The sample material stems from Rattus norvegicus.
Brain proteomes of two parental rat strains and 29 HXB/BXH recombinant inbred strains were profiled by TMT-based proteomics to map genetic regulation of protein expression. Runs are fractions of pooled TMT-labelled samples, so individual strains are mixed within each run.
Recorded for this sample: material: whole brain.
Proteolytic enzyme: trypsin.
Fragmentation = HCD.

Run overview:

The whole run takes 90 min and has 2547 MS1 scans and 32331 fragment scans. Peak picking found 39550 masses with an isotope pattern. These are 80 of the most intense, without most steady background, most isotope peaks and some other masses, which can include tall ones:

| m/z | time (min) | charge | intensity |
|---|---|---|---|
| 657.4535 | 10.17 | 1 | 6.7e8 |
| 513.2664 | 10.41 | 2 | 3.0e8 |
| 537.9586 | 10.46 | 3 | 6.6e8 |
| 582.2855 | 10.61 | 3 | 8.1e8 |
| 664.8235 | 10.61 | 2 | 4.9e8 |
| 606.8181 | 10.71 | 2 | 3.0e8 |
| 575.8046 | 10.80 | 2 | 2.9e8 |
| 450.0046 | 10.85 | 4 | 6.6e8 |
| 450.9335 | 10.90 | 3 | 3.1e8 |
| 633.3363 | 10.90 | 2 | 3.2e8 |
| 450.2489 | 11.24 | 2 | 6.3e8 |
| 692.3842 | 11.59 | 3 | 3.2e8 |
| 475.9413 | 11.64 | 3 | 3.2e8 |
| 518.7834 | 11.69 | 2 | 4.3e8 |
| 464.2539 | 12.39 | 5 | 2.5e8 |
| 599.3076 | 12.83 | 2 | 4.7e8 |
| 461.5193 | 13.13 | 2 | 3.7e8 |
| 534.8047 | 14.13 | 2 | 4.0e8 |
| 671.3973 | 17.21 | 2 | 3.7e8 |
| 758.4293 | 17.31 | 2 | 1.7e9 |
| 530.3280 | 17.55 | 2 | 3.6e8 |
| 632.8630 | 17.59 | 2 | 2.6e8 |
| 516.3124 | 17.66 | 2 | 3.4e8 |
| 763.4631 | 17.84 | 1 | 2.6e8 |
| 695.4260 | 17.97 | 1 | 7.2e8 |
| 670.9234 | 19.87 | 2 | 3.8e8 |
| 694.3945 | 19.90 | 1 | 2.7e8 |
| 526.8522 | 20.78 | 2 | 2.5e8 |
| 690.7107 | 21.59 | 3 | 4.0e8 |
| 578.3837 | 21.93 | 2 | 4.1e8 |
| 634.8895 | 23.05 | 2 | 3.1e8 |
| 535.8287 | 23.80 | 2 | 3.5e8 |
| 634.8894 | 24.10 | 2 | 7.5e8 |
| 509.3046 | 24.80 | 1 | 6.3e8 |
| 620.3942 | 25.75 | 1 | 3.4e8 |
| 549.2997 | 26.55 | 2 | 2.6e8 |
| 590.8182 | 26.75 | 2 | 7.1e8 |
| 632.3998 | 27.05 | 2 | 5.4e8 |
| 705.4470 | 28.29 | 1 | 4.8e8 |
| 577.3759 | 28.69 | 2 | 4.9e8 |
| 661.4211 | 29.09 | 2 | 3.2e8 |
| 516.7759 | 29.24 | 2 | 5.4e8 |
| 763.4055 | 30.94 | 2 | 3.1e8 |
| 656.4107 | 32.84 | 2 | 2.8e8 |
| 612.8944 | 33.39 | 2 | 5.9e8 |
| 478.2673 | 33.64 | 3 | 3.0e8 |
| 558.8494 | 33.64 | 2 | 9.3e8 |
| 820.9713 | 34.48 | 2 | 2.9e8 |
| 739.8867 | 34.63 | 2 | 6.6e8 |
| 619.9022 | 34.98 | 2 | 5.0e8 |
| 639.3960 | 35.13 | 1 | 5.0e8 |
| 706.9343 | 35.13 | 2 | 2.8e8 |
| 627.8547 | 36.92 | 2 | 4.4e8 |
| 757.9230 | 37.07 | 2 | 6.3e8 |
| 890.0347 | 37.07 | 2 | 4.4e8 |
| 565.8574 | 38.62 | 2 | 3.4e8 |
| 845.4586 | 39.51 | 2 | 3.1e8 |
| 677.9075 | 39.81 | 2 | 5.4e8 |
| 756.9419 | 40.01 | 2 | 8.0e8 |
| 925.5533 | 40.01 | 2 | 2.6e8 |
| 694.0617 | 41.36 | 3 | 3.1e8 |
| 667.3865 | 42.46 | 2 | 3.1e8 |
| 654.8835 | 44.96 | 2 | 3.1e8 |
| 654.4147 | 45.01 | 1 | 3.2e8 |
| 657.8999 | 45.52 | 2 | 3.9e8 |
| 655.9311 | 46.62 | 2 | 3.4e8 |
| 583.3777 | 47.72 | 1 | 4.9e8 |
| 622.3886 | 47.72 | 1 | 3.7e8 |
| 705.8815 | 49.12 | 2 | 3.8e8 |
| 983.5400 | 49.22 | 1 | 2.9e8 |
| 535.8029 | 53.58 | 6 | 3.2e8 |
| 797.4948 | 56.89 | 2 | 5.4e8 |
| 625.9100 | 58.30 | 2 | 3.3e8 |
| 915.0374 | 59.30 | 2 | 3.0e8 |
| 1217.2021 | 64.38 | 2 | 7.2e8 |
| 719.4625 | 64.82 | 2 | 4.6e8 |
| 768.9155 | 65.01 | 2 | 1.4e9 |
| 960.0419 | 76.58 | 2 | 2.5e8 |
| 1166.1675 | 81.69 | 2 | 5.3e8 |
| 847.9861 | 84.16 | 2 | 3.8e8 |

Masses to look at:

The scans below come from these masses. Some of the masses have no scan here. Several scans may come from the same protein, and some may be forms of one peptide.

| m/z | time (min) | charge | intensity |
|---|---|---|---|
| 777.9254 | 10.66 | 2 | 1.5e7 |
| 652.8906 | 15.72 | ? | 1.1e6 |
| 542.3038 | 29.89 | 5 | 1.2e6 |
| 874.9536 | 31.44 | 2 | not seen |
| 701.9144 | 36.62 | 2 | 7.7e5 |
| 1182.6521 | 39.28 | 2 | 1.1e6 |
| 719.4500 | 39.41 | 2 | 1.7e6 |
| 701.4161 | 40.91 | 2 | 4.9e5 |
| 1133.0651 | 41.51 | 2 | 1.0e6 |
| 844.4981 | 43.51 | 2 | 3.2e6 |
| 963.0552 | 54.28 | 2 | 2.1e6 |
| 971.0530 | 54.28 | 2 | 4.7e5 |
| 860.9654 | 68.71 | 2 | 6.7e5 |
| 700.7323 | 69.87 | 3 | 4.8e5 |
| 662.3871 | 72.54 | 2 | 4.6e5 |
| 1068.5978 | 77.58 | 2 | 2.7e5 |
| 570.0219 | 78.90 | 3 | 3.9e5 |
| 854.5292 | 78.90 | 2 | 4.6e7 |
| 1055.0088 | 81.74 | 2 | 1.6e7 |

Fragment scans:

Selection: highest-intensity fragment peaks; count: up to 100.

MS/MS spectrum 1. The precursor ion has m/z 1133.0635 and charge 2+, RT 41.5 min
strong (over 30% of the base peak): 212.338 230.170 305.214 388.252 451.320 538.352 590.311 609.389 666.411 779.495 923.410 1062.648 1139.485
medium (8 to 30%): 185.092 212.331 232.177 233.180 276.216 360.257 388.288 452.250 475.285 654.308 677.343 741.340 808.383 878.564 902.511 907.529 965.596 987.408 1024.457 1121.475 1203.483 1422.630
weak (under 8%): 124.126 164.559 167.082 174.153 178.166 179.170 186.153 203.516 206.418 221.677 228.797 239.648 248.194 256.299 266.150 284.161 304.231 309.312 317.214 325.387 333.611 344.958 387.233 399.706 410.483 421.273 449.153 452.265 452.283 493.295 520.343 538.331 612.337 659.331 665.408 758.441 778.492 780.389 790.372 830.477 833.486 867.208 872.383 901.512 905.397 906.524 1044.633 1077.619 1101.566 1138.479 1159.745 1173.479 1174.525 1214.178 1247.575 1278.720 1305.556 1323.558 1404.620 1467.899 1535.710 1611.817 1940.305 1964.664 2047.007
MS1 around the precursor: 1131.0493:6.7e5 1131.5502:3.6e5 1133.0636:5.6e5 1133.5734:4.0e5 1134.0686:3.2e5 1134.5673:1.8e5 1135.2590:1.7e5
Candidates:
* [TMTpro]-M[Oxidation]SDSMDTDPSVLGASK[TMTpro] - 99%
Peak assignments:
y8+	1062.648
b8-CH4SO+	1139.485
b3-CH4SO+	590.311
y4+	666.411
y2+	538.352
y1+	451.320
y5+	779.495
b6-CH4SO+	923.410
tag ion	305.214
y3+	609.389
b4-CH4SO+	677.343
b8+	1203.483
b1+	452.250
b3+	654.308
y6+	878.564
b5-CH4SO+	808.383
b6+	987.408
b4+	741.340
b2-CH4SO+	475.285
b7-CH4SO+	1024.457
b11-CH4SO+	1422.630
y7+	965.596
int. PSV-H2O	266.150
y8-H2O+	1044.633
y10+	1278.720
y2-H2O+	520.343
int. PSV	284.161
b5+	872.383
y13+	1611.817

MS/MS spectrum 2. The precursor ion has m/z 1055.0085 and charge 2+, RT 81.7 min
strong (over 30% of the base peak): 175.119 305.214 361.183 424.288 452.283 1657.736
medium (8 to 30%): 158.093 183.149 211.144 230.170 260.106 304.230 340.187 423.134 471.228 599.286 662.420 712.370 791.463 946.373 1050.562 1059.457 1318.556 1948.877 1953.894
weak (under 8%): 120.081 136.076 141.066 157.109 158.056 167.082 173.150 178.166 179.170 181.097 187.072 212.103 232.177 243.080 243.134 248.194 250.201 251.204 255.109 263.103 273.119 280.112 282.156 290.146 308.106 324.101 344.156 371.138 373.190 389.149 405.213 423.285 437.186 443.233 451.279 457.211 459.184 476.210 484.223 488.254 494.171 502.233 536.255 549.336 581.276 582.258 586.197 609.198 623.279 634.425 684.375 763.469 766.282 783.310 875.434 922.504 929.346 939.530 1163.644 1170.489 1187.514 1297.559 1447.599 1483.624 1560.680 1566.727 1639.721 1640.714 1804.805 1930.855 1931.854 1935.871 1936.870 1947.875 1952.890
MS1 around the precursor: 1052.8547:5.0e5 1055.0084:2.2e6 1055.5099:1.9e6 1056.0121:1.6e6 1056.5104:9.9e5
Candidates:
* [TMTpro]-FPLEMQIYC[Carbamidomethyl]FDADR - 99%
Peak assignments:
a1+	424.288
b1+	452.283
y1+	175.119
y3+	361.183
tag ion	305.214
y13+	1657.736
int. PLE	340.187
b4+	791.463
int. PLEMQ	599.286
y10+	1318.556
int. PL-CO	183.149
int. PL	211.144
int. PLEM	471.228
y7+	946.373
int. PLEMQI	712.370
y1-NH3+	158.093
b6+	1050.562
b3+	662.420
int. MQ	260.106
int. C[Carbamidomethyl]FD	423.134
y8+	1059.457
y6+	783.310
int. EMQ-H2O	371.138
int. YC[Carbamidomethyl]	324.101
y5+	623.279
y2-NH3+	273.119
y11+	1447.599
F immonium	120.081
b5+	922.504
a3+	634.425
y4+	476.210
Y immonium	136.076
y4-NH3+	459.184
int. C[Carbamidomethyl]F-CO	280.112
int. EMQ	389.149
y3-NH3+	344.156
y2+	290.146
y9+	1187.514
int. LE	243.134
y9-NH3+	1170.489
y13-NH3+	1640.714
int. DA	187.072
int. C[Carbamidomethyl]F	308.106
int. LEMQ	502.233
int. MQI	373.190
b2+	549.336
y12+	1560.680
int. FD	263.103
y6-NH3+	766.282
a4+	763.469
int. QIY	405.213
int. YC[Carbamidomethyl]FD	586.197
y1-H2O+	157.109
int. IYC[Carbamidomethyl]	437.186
int. C[Carbamidomethyl]FDA	494.171
y13-H2O+	1639.721
b7+	1163.644
y7-NH3+	929.346
int. MQIY	536.255

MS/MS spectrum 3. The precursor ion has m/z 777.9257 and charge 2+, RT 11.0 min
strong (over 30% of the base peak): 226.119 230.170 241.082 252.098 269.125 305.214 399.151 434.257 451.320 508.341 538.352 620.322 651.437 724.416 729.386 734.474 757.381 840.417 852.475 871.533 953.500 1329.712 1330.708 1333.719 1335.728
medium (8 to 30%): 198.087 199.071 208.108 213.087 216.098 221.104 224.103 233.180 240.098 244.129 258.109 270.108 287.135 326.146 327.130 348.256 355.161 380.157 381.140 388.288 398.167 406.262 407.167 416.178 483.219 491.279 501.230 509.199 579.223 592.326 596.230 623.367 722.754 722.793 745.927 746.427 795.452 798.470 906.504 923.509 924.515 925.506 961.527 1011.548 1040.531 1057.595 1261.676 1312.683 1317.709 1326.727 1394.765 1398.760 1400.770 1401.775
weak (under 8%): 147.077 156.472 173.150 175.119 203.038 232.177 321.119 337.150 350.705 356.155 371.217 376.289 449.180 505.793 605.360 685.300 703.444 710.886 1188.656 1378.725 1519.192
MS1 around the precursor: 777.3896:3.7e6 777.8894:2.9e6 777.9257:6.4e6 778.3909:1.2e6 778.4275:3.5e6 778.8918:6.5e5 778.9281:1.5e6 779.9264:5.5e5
Candidates:
* [TMTpro]-EGEHM[Oxidation]LSK[TMTpro] - 99%
Peak assignments:
b4+	757.381
y2+	538.352
b3+	620.322
a4+	729.386
y1+	451.320
b1+	434.257
y4-CH4SO+	734.474
b5-CH4SO+	840.417
y3+	651.437
tag ion	305.214
y5-CH4SO+	871.533
b6-CH4SO+	953.500
a3+	592.326
prec-CH4SO++ M+1	746.427
a1+	406.262
b2+	491.279
y7-CH4SO+	1057.595
prec-CH4SO++	745.927
b7-CH4SO+	1040.531
y4+	798.470

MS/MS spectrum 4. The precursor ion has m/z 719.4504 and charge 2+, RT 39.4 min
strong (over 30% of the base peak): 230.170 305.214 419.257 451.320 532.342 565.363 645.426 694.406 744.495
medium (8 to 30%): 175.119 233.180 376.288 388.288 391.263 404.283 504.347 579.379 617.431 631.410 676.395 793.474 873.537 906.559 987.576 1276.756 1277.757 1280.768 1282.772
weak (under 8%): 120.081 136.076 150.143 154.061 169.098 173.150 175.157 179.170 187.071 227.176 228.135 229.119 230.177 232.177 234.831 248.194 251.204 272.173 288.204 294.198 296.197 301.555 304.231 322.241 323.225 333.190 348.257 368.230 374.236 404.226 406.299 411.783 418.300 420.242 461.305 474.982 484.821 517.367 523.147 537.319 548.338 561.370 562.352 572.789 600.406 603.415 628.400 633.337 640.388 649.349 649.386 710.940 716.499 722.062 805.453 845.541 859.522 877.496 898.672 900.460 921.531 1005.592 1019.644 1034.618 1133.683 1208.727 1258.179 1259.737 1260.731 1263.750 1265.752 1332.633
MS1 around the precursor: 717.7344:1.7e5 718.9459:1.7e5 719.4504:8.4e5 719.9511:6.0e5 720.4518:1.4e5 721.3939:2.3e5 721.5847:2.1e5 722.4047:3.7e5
Candidates:
* [TMTpro]-NILVENK[TMTpro] - 65%
* [TMTpro]-NLLVENK[TMTpro] - 35%
Peak assignments for the leading candidate:
b1+	419.257
b2+	532.342
b3+	645.426
tag ion	305.214
b4+	744.495
y3+	694.406
y1+	451.320
y2+	565.363
y4+	793.474
a2+	504.347
b5+	873.537
a3+	617.431
a1+	391.263
y5+	906.559
y3-H2O+	676.395
b6+	987.576
a4+	716.499
y2-NH3+	548.338
y6+	1019.644
b3-NH3+	628.400
a5+	845.541
int. VE	229.119
prec-NH3++	710.940
int. IL	227.176

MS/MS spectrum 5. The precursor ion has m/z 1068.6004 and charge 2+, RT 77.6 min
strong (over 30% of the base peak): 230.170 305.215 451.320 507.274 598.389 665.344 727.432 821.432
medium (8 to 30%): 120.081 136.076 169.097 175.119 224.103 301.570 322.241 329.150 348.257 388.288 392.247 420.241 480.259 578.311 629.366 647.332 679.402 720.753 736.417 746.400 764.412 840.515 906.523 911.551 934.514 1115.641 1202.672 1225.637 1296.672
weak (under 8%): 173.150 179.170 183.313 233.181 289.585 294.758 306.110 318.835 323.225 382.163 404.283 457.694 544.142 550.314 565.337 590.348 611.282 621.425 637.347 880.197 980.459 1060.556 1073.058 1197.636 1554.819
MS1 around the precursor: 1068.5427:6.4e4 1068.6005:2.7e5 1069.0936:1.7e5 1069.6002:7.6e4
Candidates:
* [TMTpro]-SDASVGLSGFAIEFK[TMTpro] - 99%
Peak assignments:
y1+	451.320
b2+	507.274
b4+	665.344
b6+	821.432
y3+	727.432
tag ion	305.215
y2+	598.389
b3+	578.311
b1+	392.247
F immonium	120.081
b5-H2O+	746.400
b7+	934.514
b4-H2O+	647.332
y8+	1202.672
b5+	764.412
y4+	840.515
b11+	1296.672
a5+	736.417
y7+	1115.641
y5+	911.551
a7+	906.523
b10+	1225.637
b9-H2O+	1060.556
a10+	1197.636
a3+	550.314
a4+	637.347

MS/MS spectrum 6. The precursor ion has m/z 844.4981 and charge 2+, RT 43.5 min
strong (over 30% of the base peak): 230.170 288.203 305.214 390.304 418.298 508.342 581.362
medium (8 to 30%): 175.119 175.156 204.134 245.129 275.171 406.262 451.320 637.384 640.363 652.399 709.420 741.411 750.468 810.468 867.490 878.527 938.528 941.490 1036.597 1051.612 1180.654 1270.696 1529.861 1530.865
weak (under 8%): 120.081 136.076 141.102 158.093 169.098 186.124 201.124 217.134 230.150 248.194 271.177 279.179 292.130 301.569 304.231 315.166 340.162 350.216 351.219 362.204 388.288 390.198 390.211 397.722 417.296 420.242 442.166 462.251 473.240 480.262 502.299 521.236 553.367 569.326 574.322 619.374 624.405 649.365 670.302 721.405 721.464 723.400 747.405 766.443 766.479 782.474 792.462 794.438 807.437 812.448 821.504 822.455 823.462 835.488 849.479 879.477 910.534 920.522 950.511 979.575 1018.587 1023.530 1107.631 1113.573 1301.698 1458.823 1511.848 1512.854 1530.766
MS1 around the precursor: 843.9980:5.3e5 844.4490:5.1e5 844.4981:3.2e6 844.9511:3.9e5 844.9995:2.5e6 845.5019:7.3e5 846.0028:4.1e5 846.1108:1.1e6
Candidates:
* [TMTpro]-IYAGTGALEGK[TMTpro] - 99%
Peak assignments:
b1+	418.298
y2+	508.342
a1+	390.304
tag ion	305.214
b2+	581.362
y3+	637.384
y1+	451.320
b3+	652.399
b7+	938.528
y6+	878.527
b4+	709.420
b6+	867.490
y8+	1036.597
b9+	1180.654
y4+	750.468
y10+	1270.696
b5+	810.468
b8+	1051.612
a2+	553.367
y9+	1107.631
a7+	910.534
y7+	979.575
y3-H2O+	619.374
y5+	821.504
a5+	782.474
b6-H2O+	849.479
a3+	624.405
Y immonium	136.076
y8-H2O+	1018.587
b5-H2O+	792.462
b7-H2O+	920.522
prec-H2O++	835.488
int. YAG	292.130

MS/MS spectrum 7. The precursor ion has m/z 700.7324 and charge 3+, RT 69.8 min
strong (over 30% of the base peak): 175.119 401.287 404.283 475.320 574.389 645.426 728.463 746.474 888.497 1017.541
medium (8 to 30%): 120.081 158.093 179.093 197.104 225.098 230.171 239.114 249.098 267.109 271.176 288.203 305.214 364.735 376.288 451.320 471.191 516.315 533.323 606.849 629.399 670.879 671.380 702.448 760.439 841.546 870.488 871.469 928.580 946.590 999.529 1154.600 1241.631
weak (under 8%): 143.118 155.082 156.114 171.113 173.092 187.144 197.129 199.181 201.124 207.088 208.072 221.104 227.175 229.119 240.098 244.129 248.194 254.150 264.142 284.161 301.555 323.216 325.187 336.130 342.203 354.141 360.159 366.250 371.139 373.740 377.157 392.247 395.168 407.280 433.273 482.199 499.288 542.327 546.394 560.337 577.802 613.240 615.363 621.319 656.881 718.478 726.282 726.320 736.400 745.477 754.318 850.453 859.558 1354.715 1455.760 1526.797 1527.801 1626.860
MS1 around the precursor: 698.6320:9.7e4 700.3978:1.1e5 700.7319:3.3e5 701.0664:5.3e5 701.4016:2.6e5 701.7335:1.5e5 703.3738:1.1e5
Candidates:
* [TMTpro]-VAVATLSHEQMIDLLR - 99%
Peak assignments:
y3+	401.287
b3+	574.389
b2+	475.320
y1+	175.119
b1+	404.283
b4+	645.426
b5+	746.474
y8+	1017.541
b5-H2O+	728.463
y7+	888.497
int. SH	225.098
y6+	760.439
y10+	1241.631
y4+	516.315
b7+	946.590
y7-NH3+	871.469
a1+	376.288
b7-H2O+	928.580
y9+	1154.600
tag ion	305.214
int. HE	267.109
y5+	629.399
int. SH-CO	197.104
b9++	606.849
y7-H2O+	870.488
y1-NH3+	158.093
b6-H2O+	841.546
y2+	288.203
y8-H2O+	999.529
int. HE-CO	239.114
b10++ M+1	671.380
y2-NH3+	271.176
b8-H2O++	533.323
int. HE-H2O	249.098
b10++	670.879
b6+	859.558
int. SHE	354.141
a3+	546.394
y9++	577.802
int. AT-H2O	155.082
int. ID	229.119
int. SH-H2O	207.088
int. LL-CO	199.181
y11+	1354.715
y12+	1455.760
int. LS	201.124
y13+ M+1	1527.801
int. SHE-H2O	336.130
int. AV	171.113
int. HEQ-H2O	377.157
int. AV-CO	143.118
y13+	1526.797
int. MID	360.159
b8++	542.327
int. AT	173.092
int. IDL	342.203
b11++	736.400
a5+	718.478
int. HEQ	395.168
int. SHEQ	482.199
y4-NH3+	499.288
int. LL	227.175
y10++	621.319
b13++	850.453

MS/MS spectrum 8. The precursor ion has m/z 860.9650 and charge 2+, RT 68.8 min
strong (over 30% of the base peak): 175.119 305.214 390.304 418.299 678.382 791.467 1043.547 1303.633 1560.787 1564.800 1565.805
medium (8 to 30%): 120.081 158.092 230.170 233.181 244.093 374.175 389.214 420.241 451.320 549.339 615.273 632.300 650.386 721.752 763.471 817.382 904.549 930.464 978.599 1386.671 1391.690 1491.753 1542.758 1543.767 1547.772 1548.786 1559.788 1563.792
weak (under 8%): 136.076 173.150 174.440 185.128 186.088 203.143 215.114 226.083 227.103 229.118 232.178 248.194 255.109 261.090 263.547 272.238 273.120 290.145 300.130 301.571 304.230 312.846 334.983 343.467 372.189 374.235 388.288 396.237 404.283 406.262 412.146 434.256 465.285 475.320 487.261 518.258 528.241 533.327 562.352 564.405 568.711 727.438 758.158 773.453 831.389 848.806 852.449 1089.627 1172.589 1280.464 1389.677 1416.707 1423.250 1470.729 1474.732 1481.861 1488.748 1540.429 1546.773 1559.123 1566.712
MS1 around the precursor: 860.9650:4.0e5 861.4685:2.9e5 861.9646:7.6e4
Candidates:
* [TMTpro]-IMELLGQNEVDR - 99%
Peak assignments:
y1+	175.119
b1+	418.299
a1+	390.304
b3+	678.382
tag ion	305.214
b4+	791.467
y9+	1043.547
y11+	1303.633
b2+	549.339
y3+	389.214
y7+	817.382
b5+	904.549
y1-NH3+	158.092
y8+	930.464
int. MEL	374.175
y5-NH3+	615.273
a3+	650.386
a4+	763.471
int. NE	244.093
y5+	632.300
y3-NH3+	372.189
y4+	518.258
int. ME	261.090
b4-H2O+	773.453
int. MELL	487.261
int. EV	229.118
y10+	1172.589
int. NE-H2O	226.083
y2-NH3+	273.120
y2+	290.145
b7+	1089.627
int. GQN	300.130
int. GQ	186.088
prec-NH3++	852.449

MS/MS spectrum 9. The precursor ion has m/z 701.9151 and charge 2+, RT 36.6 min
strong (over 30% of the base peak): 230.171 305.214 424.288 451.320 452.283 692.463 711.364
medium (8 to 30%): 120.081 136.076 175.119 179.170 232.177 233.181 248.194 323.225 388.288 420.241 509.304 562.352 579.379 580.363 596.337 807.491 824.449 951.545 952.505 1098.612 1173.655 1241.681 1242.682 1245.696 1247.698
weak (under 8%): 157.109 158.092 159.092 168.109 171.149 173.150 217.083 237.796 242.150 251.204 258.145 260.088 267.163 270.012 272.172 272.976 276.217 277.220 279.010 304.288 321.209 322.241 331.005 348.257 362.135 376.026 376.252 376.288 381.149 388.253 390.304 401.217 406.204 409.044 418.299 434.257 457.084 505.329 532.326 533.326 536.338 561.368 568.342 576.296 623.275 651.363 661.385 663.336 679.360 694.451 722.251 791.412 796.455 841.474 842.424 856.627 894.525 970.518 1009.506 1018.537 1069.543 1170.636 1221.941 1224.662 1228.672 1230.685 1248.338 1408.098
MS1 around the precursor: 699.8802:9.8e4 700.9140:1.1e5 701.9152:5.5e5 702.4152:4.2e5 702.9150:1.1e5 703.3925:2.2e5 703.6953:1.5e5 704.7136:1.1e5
Candidates:
* [TMTpro]-FGSDLQK[TMTpro] - 99%
Peak assignments:
b4+	711.364
y1+	451.320
tag ion	305.214
b1+	452.283
y3+	692.463
a1+	424.288
b6+	952.505
b5+	824.449
y2+	579.379
b2+	509.304
y2-NH3+	562.352
y6+	951.545
F immonium	120.081
y4+	807.491
b3+	596.337
y2-H2O+	561.368
int. LQ	242.150
y5+	894.525
int. GSD	260.088
a3+	568.342
a5+	796.455

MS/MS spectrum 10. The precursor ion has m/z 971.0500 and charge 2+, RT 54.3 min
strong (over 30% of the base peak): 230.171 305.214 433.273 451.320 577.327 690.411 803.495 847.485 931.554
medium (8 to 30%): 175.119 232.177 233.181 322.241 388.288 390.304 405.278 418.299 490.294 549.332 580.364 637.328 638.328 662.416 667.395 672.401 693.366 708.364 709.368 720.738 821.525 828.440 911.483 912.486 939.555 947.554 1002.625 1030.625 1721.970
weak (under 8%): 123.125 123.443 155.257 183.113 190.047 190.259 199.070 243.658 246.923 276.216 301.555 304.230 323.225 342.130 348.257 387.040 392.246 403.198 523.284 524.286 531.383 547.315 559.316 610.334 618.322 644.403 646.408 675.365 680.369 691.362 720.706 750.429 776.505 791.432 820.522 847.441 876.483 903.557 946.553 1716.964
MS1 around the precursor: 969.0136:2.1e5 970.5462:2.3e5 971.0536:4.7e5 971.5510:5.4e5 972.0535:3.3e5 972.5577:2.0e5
Candidates:
* [TMTpro]-QGSLIQVPM[Oxidation]SEK[TMTpro] - 99%
Peak assignments:
y5-CH4SO+	847.485
b6+	931.554
y1+	451.320
b5+	803.495
b3+	577.327
b4+	690.411
b1+	433.273
tag ion	305.214
b7+	1030.625
y3+	667.395
b2+	490.294
a4+	662.416
a3+	549.332
y5+	911.483
b4-H2O+	672.401
a1+	405.278
y2+	580.364
a7+	1002.625
y6-CH4SO+	946.553
a6+	903.557
b3-H2O+	559.316
y4-CH4SO+	750.429

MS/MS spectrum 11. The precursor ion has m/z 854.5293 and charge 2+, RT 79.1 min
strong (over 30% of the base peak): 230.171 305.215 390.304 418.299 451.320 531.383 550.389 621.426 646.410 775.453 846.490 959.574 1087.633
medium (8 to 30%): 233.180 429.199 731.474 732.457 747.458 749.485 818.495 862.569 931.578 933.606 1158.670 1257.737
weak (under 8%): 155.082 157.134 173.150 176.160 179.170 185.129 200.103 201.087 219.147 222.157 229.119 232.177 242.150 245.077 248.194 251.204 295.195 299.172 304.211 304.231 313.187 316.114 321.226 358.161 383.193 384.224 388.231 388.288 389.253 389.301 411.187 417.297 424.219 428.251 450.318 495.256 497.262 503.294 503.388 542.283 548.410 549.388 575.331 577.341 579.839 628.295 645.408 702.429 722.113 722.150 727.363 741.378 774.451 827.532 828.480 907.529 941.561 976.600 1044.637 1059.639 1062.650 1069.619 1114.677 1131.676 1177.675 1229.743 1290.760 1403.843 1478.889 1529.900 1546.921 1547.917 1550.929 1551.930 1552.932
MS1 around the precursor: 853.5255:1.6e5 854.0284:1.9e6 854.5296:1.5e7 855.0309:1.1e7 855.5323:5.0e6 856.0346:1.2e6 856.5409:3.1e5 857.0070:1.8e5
Candidates:
* [TMTpro]-LLDEAIQAVK[TMTpro] - 99%
Peak assignments:
y1+	451.320
b5+	846.490
b1+	418.299
b3+	646.410
b4+	775.453
b6+	959.574
tag ion	305.215
a1+	390.304
y2+	550.389
y3+	621.426
b7+	1087.633
b2+	531.383
y4+	749.485
y4-NH3+	732.457
b8+	1158.670
y5+	862.569
int. LDEA	429.199
a6+	931.578
a5+	818.495
a4+	747.458
y6+	933.606
b9+	1257.737
y4-H2O+	731.474
int. DEA	316.114
y7+	1062.650
int. AIQ	313.187
a2+	503.388
int. DE	245.077
y9+	1290.760
y8+	1177.675
int. IQ	242.150
a7+	1059.639
b5-H2O+	828.480
y7-H2O+	1044.637
int. AIQA	384.224
int. LDE	358.161
int. LD	229.119
b6-H2O+	941.561
int. QA	200.103
a9+	1229.743
b7-H2O+	1069.619
int. EA	201.087
int. QAV	299.172
int. AI-CO	157.134
int. AI	185.129

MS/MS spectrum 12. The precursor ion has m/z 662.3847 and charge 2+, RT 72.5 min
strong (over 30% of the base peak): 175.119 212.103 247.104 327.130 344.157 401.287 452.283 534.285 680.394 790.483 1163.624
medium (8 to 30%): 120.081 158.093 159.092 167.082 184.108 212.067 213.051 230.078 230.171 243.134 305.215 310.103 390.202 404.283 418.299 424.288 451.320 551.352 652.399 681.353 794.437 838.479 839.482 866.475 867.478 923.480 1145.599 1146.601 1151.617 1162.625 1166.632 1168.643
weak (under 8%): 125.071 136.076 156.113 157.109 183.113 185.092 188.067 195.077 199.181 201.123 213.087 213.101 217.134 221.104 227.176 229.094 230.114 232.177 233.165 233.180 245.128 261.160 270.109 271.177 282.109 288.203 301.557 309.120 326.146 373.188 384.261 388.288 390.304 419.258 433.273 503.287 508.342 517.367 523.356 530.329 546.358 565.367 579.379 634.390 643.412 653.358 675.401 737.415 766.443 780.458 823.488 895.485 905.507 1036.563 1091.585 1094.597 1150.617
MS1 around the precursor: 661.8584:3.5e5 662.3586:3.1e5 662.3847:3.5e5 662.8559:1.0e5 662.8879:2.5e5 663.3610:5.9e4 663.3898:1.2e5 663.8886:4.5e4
Candidates:
* [TMTpro]-NDFLELLR - 99%
Peak assignments:
y6+	790.483
y1+	175.119
y3+	401.287
b2+	534.285
b5+	923.480
b3+	681.353
tag ion	305.215
F immonium	120.081
b4+	794.437
y1-NH3+	158.093
int. FLE	390.202
y2+	288.203
y2-NH3+	271.177
y5+	643.412
b1+	419.258
b6+	1036.563
y3-NH3+	384.261
y4+	530.329
a3+	653.358
a4+	766.443
y1-H2O+	157.109
a5+	895.485
int. FLEL	503.287
y7+	905.507

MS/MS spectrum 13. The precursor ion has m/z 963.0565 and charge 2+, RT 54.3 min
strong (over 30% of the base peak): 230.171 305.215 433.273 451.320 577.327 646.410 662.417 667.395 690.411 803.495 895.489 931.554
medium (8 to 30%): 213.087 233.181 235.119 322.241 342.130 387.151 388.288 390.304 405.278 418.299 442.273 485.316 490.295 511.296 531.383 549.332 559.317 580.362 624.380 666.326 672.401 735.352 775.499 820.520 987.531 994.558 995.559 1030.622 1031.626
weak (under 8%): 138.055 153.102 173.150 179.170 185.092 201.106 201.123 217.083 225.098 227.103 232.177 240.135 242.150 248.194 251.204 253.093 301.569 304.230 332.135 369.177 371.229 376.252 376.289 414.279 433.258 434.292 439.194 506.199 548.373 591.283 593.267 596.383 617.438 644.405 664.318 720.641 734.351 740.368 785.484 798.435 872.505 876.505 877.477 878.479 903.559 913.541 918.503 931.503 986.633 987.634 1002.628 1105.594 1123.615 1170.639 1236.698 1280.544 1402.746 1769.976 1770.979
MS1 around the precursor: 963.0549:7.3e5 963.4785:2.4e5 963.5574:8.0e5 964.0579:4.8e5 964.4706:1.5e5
Relative to scan 10, the neutral mass is about 15.99 Da lighter. Shared peaks include scan 10's b3+, b4+, b5+, b6+, b7+, y1+, y2+ and y3+. Moved by the same mass: scan 10's y5+ to 895.489.
Candidates:
* [TMTpro]-QGSLIQVPMSEK[TMTpro] - 99%
Peak assignments:
y5+	895.489
b4+	690.411
b6+	931.554
b3+	577.327
y1+	451.320
b1+	433.273
b5+	803.495
tag ion	305.215
a4+	662.417
y3+	667.395
a1+	405.278
b2+	490.295
b7+	1030.622
b4-H2O+	672.401
a3+	549.332
y6+ M+1	995.559
y6+	994.558
y2+	580.362
b3-H2O+	559.317
a5+	775.499
a6+	903.559
a7+	1002.628
y7-NH3+	1105.594
y4+	798.435
y5-H2O+ M+1	878.479
y5-H2O+	877.477
int. IQ	242.150
int. SL	201.123
b6-H2O+	913.541
y1-NH3+	434.292
b5-H2O+	785.484
int. GSLI	371.229
int. SE	217.083

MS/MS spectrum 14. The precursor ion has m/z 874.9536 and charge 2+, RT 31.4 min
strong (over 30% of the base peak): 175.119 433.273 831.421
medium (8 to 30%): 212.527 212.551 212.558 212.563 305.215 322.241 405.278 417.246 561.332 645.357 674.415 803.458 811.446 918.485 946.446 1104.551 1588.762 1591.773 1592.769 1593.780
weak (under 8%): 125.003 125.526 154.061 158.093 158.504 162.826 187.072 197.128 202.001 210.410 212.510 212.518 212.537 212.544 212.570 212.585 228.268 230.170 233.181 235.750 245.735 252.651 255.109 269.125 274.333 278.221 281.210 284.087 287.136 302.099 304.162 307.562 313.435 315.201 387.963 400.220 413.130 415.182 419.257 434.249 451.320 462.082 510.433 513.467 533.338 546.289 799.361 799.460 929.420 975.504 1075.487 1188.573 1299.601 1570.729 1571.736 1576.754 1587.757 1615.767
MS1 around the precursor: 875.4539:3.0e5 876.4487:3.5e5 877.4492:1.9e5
Candidates:
* [TMTpro]-QQLEDGEVEIER - 99%
Peak assignments:
y7+	831.421
y1+	175.119
b1+	433.273
y3+	417.246
y5+	645.357
b2+	561.332
a1+	405.278
b7+	1104.551
b5+	918.485
b3+	674.415
y8+	946.446
tag ion	305.215
b4+	803.458
y2+	304.162
y2-NH3+	287.136
int. EDG	302.099
y1-NH3+	158.093
y10+	1188.573
y3-NH3+	400.220
int. GE	187.072
y9+	1075.487
int. LEDG	415.182
y4+	546.289
a2+	533.338
y11-NH3+	1299.601
b6+	975.504
y8-NH3+	929.420
int. EDG-H2O	284.087

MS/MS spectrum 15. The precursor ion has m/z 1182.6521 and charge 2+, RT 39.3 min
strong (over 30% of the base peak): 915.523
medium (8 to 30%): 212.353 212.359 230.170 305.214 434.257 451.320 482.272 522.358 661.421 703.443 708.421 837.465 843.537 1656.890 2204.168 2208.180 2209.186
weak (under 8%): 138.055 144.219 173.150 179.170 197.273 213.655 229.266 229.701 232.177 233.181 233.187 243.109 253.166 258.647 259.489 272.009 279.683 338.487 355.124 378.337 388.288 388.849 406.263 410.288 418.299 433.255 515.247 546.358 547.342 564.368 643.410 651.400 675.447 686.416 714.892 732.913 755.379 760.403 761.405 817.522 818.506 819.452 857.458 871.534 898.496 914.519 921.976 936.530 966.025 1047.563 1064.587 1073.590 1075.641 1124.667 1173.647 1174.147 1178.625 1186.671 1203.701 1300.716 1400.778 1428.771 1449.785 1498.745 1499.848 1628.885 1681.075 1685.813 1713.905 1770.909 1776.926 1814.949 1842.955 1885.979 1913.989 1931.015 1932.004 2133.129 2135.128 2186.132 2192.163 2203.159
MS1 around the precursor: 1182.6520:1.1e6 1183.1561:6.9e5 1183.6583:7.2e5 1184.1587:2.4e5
Candidates:
* [TMTpro]-ELRPDGTLNQVEGEAK[TMTpro] - 99%
Peak assignments:
b5+	915.523
y1+	451.320
y2+	522.358
y4+	708.421
y5+	837.465
b3+	703.443
b1+	434.257
int. LRPD	482.272
tag ion	305.214
b12+	1656.890
b14+	1842.955
b3-NH3+	686.416
y11+	1449.785
b2+	547.342
b5-NH3+	898.496
a12+	1628.885
y15++	966.025
b9+	1300.716
y5-H2O+	819.452
a3+	675.447
y3+	651.400
a14+	1814.949
y6+	936.530
b10++	714.892
prec-NH3++	1174.147
a10+	1400.778
b10+	1428.771
b8+	1186.671
b13++	857.458
b15+	1913.989
b13+	1713.905
y7-NH3+	1047.563
prec-H2O++	1173.647
b7+	1073.590
b14++	921.976
a1+	406.263
y8+	1178.625
int. NQ	243.109
y7+	1064.587

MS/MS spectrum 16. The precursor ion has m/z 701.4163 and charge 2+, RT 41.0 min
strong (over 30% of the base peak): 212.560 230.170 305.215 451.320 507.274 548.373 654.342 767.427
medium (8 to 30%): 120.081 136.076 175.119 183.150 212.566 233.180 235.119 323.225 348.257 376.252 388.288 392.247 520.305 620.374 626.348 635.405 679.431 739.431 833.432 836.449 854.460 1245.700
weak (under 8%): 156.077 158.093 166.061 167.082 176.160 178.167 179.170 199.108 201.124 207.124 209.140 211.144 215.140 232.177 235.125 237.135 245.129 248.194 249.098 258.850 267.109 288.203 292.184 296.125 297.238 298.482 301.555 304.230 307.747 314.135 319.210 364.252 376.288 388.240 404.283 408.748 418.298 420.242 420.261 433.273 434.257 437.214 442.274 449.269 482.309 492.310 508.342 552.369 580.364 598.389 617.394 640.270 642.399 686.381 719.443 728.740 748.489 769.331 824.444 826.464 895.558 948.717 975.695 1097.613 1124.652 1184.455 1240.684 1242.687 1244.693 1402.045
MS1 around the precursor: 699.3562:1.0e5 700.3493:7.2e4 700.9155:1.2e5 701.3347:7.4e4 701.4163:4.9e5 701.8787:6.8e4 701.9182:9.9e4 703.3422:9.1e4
Candidates:
* [TMTpro]-SDFLSPK[TMTpro] - 99%
Peak assignments:
y2+	548.373
b2+	507.274
y1+	451.320
tag ion	305.215
b3+	654.342
b4+	767.427
y3+	635.405
b1+	392.247
b5+	854.460
b5-H2O+	836.449
F immonium	120.081
a4+	739.431
a3+	626.348
y4+	748.489
a1+	364.252
y3-H2O+	617.394
y5+	895.558
a5+	826.464

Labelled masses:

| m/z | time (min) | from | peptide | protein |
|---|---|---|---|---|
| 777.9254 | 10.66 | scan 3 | [TMTpro]-EGEHM[Oxidation]LSK[TMTpro] | Synj1 |
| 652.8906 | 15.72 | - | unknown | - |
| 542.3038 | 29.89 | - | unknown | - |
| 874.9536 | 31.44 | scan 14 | [TMTpro]-QQLEDGEVEIER | Rasgrf1 |
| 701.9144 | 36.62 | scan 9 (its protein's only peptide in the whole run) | [TMTpro]-FGSDLQK[TMTpro] | Vrk1 (rests on one peptide) |
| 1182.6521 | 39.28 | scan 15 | [TMTpro]-ELRPDGTLNQVEGEAK[TMTpro] | Apod |
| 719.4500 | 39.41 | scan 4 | [TMTpro]-NILVENK[TMTpro] (I or L uncertain) | Prpf18 |
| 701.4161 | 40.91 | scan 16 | [TMTpro]-SDFLSPK[TMTpro] | Mprip |
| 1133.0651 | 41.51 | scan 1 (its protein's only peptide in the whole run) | [TMTpro]-M[Oxidation]SDSMDTDPSVLGASK[TMTpro] | Rab3b (rests on one peptide) |
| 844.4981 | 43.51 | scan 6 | [TMTpro]-IYAGTGALEGK[TMTpro] | Synj1 |
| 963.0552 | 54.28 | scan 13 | [TMTpro]-QGSLIQVPMSEK[TMTpro] | Rasgrf1 |
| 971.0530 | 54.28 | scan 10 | [TMTpro]-QGSLIQVPM[Oxidation]SEK[TMTpro] | Rasgrf1 |
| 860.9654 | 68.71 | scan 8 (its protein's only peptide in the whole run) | [TMTpro]-IMELLGQNEVDR | Uck1 (rests on one peptide) |
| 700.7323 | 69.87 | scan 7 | [TMTpro]-VAVATLSHEQMIDLLR | Sipa1l1 |
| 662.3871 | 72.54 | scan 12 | [TMTpro]-NDFLELLR | a variant or close relative of Mprip |
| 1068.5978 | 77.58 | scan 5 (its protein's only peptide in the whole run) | [TMTpro]-SDASVGLSGFAIEFK[TMTpro] | Csmd1 (rests on one peptide) |
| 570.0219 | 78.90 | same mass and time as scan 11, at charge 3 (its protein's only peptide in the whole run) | [TMTpro]-LLDEAIQAVK[TMTpro] | Vps35 (rests on one peptide) |
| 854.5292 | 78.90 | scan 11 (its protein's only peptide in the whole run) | [TMTpro]-LLDEAIQAVK[TMTpro] | Vps35 (rests on one peptide) |
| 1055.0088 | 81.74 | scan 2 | [TMTpro]-FPLEMQIYC[Carbamidomethyl]FDADR | Ptprz1 |

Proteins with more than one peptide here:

- Scans 3 and 6: 2 peptides of Synaptojanin-1 (Synj1, Q62910). These scans cover residues 306-313 and 439-449 of its 1574 residues.
- Scans 10, 13 and 14: 2 peptides of Ras-specific guanine nucleotide-releasing factor 1 (Rasgrf1, P28818). These scans cover residues 162-173 and 460-471 of its 1244 residues.
- Scans 12 and 16: 2 peptides of Myosin phosphatase Rho interacting protein (Mprip, A0A8I6A006) or of its close relatives.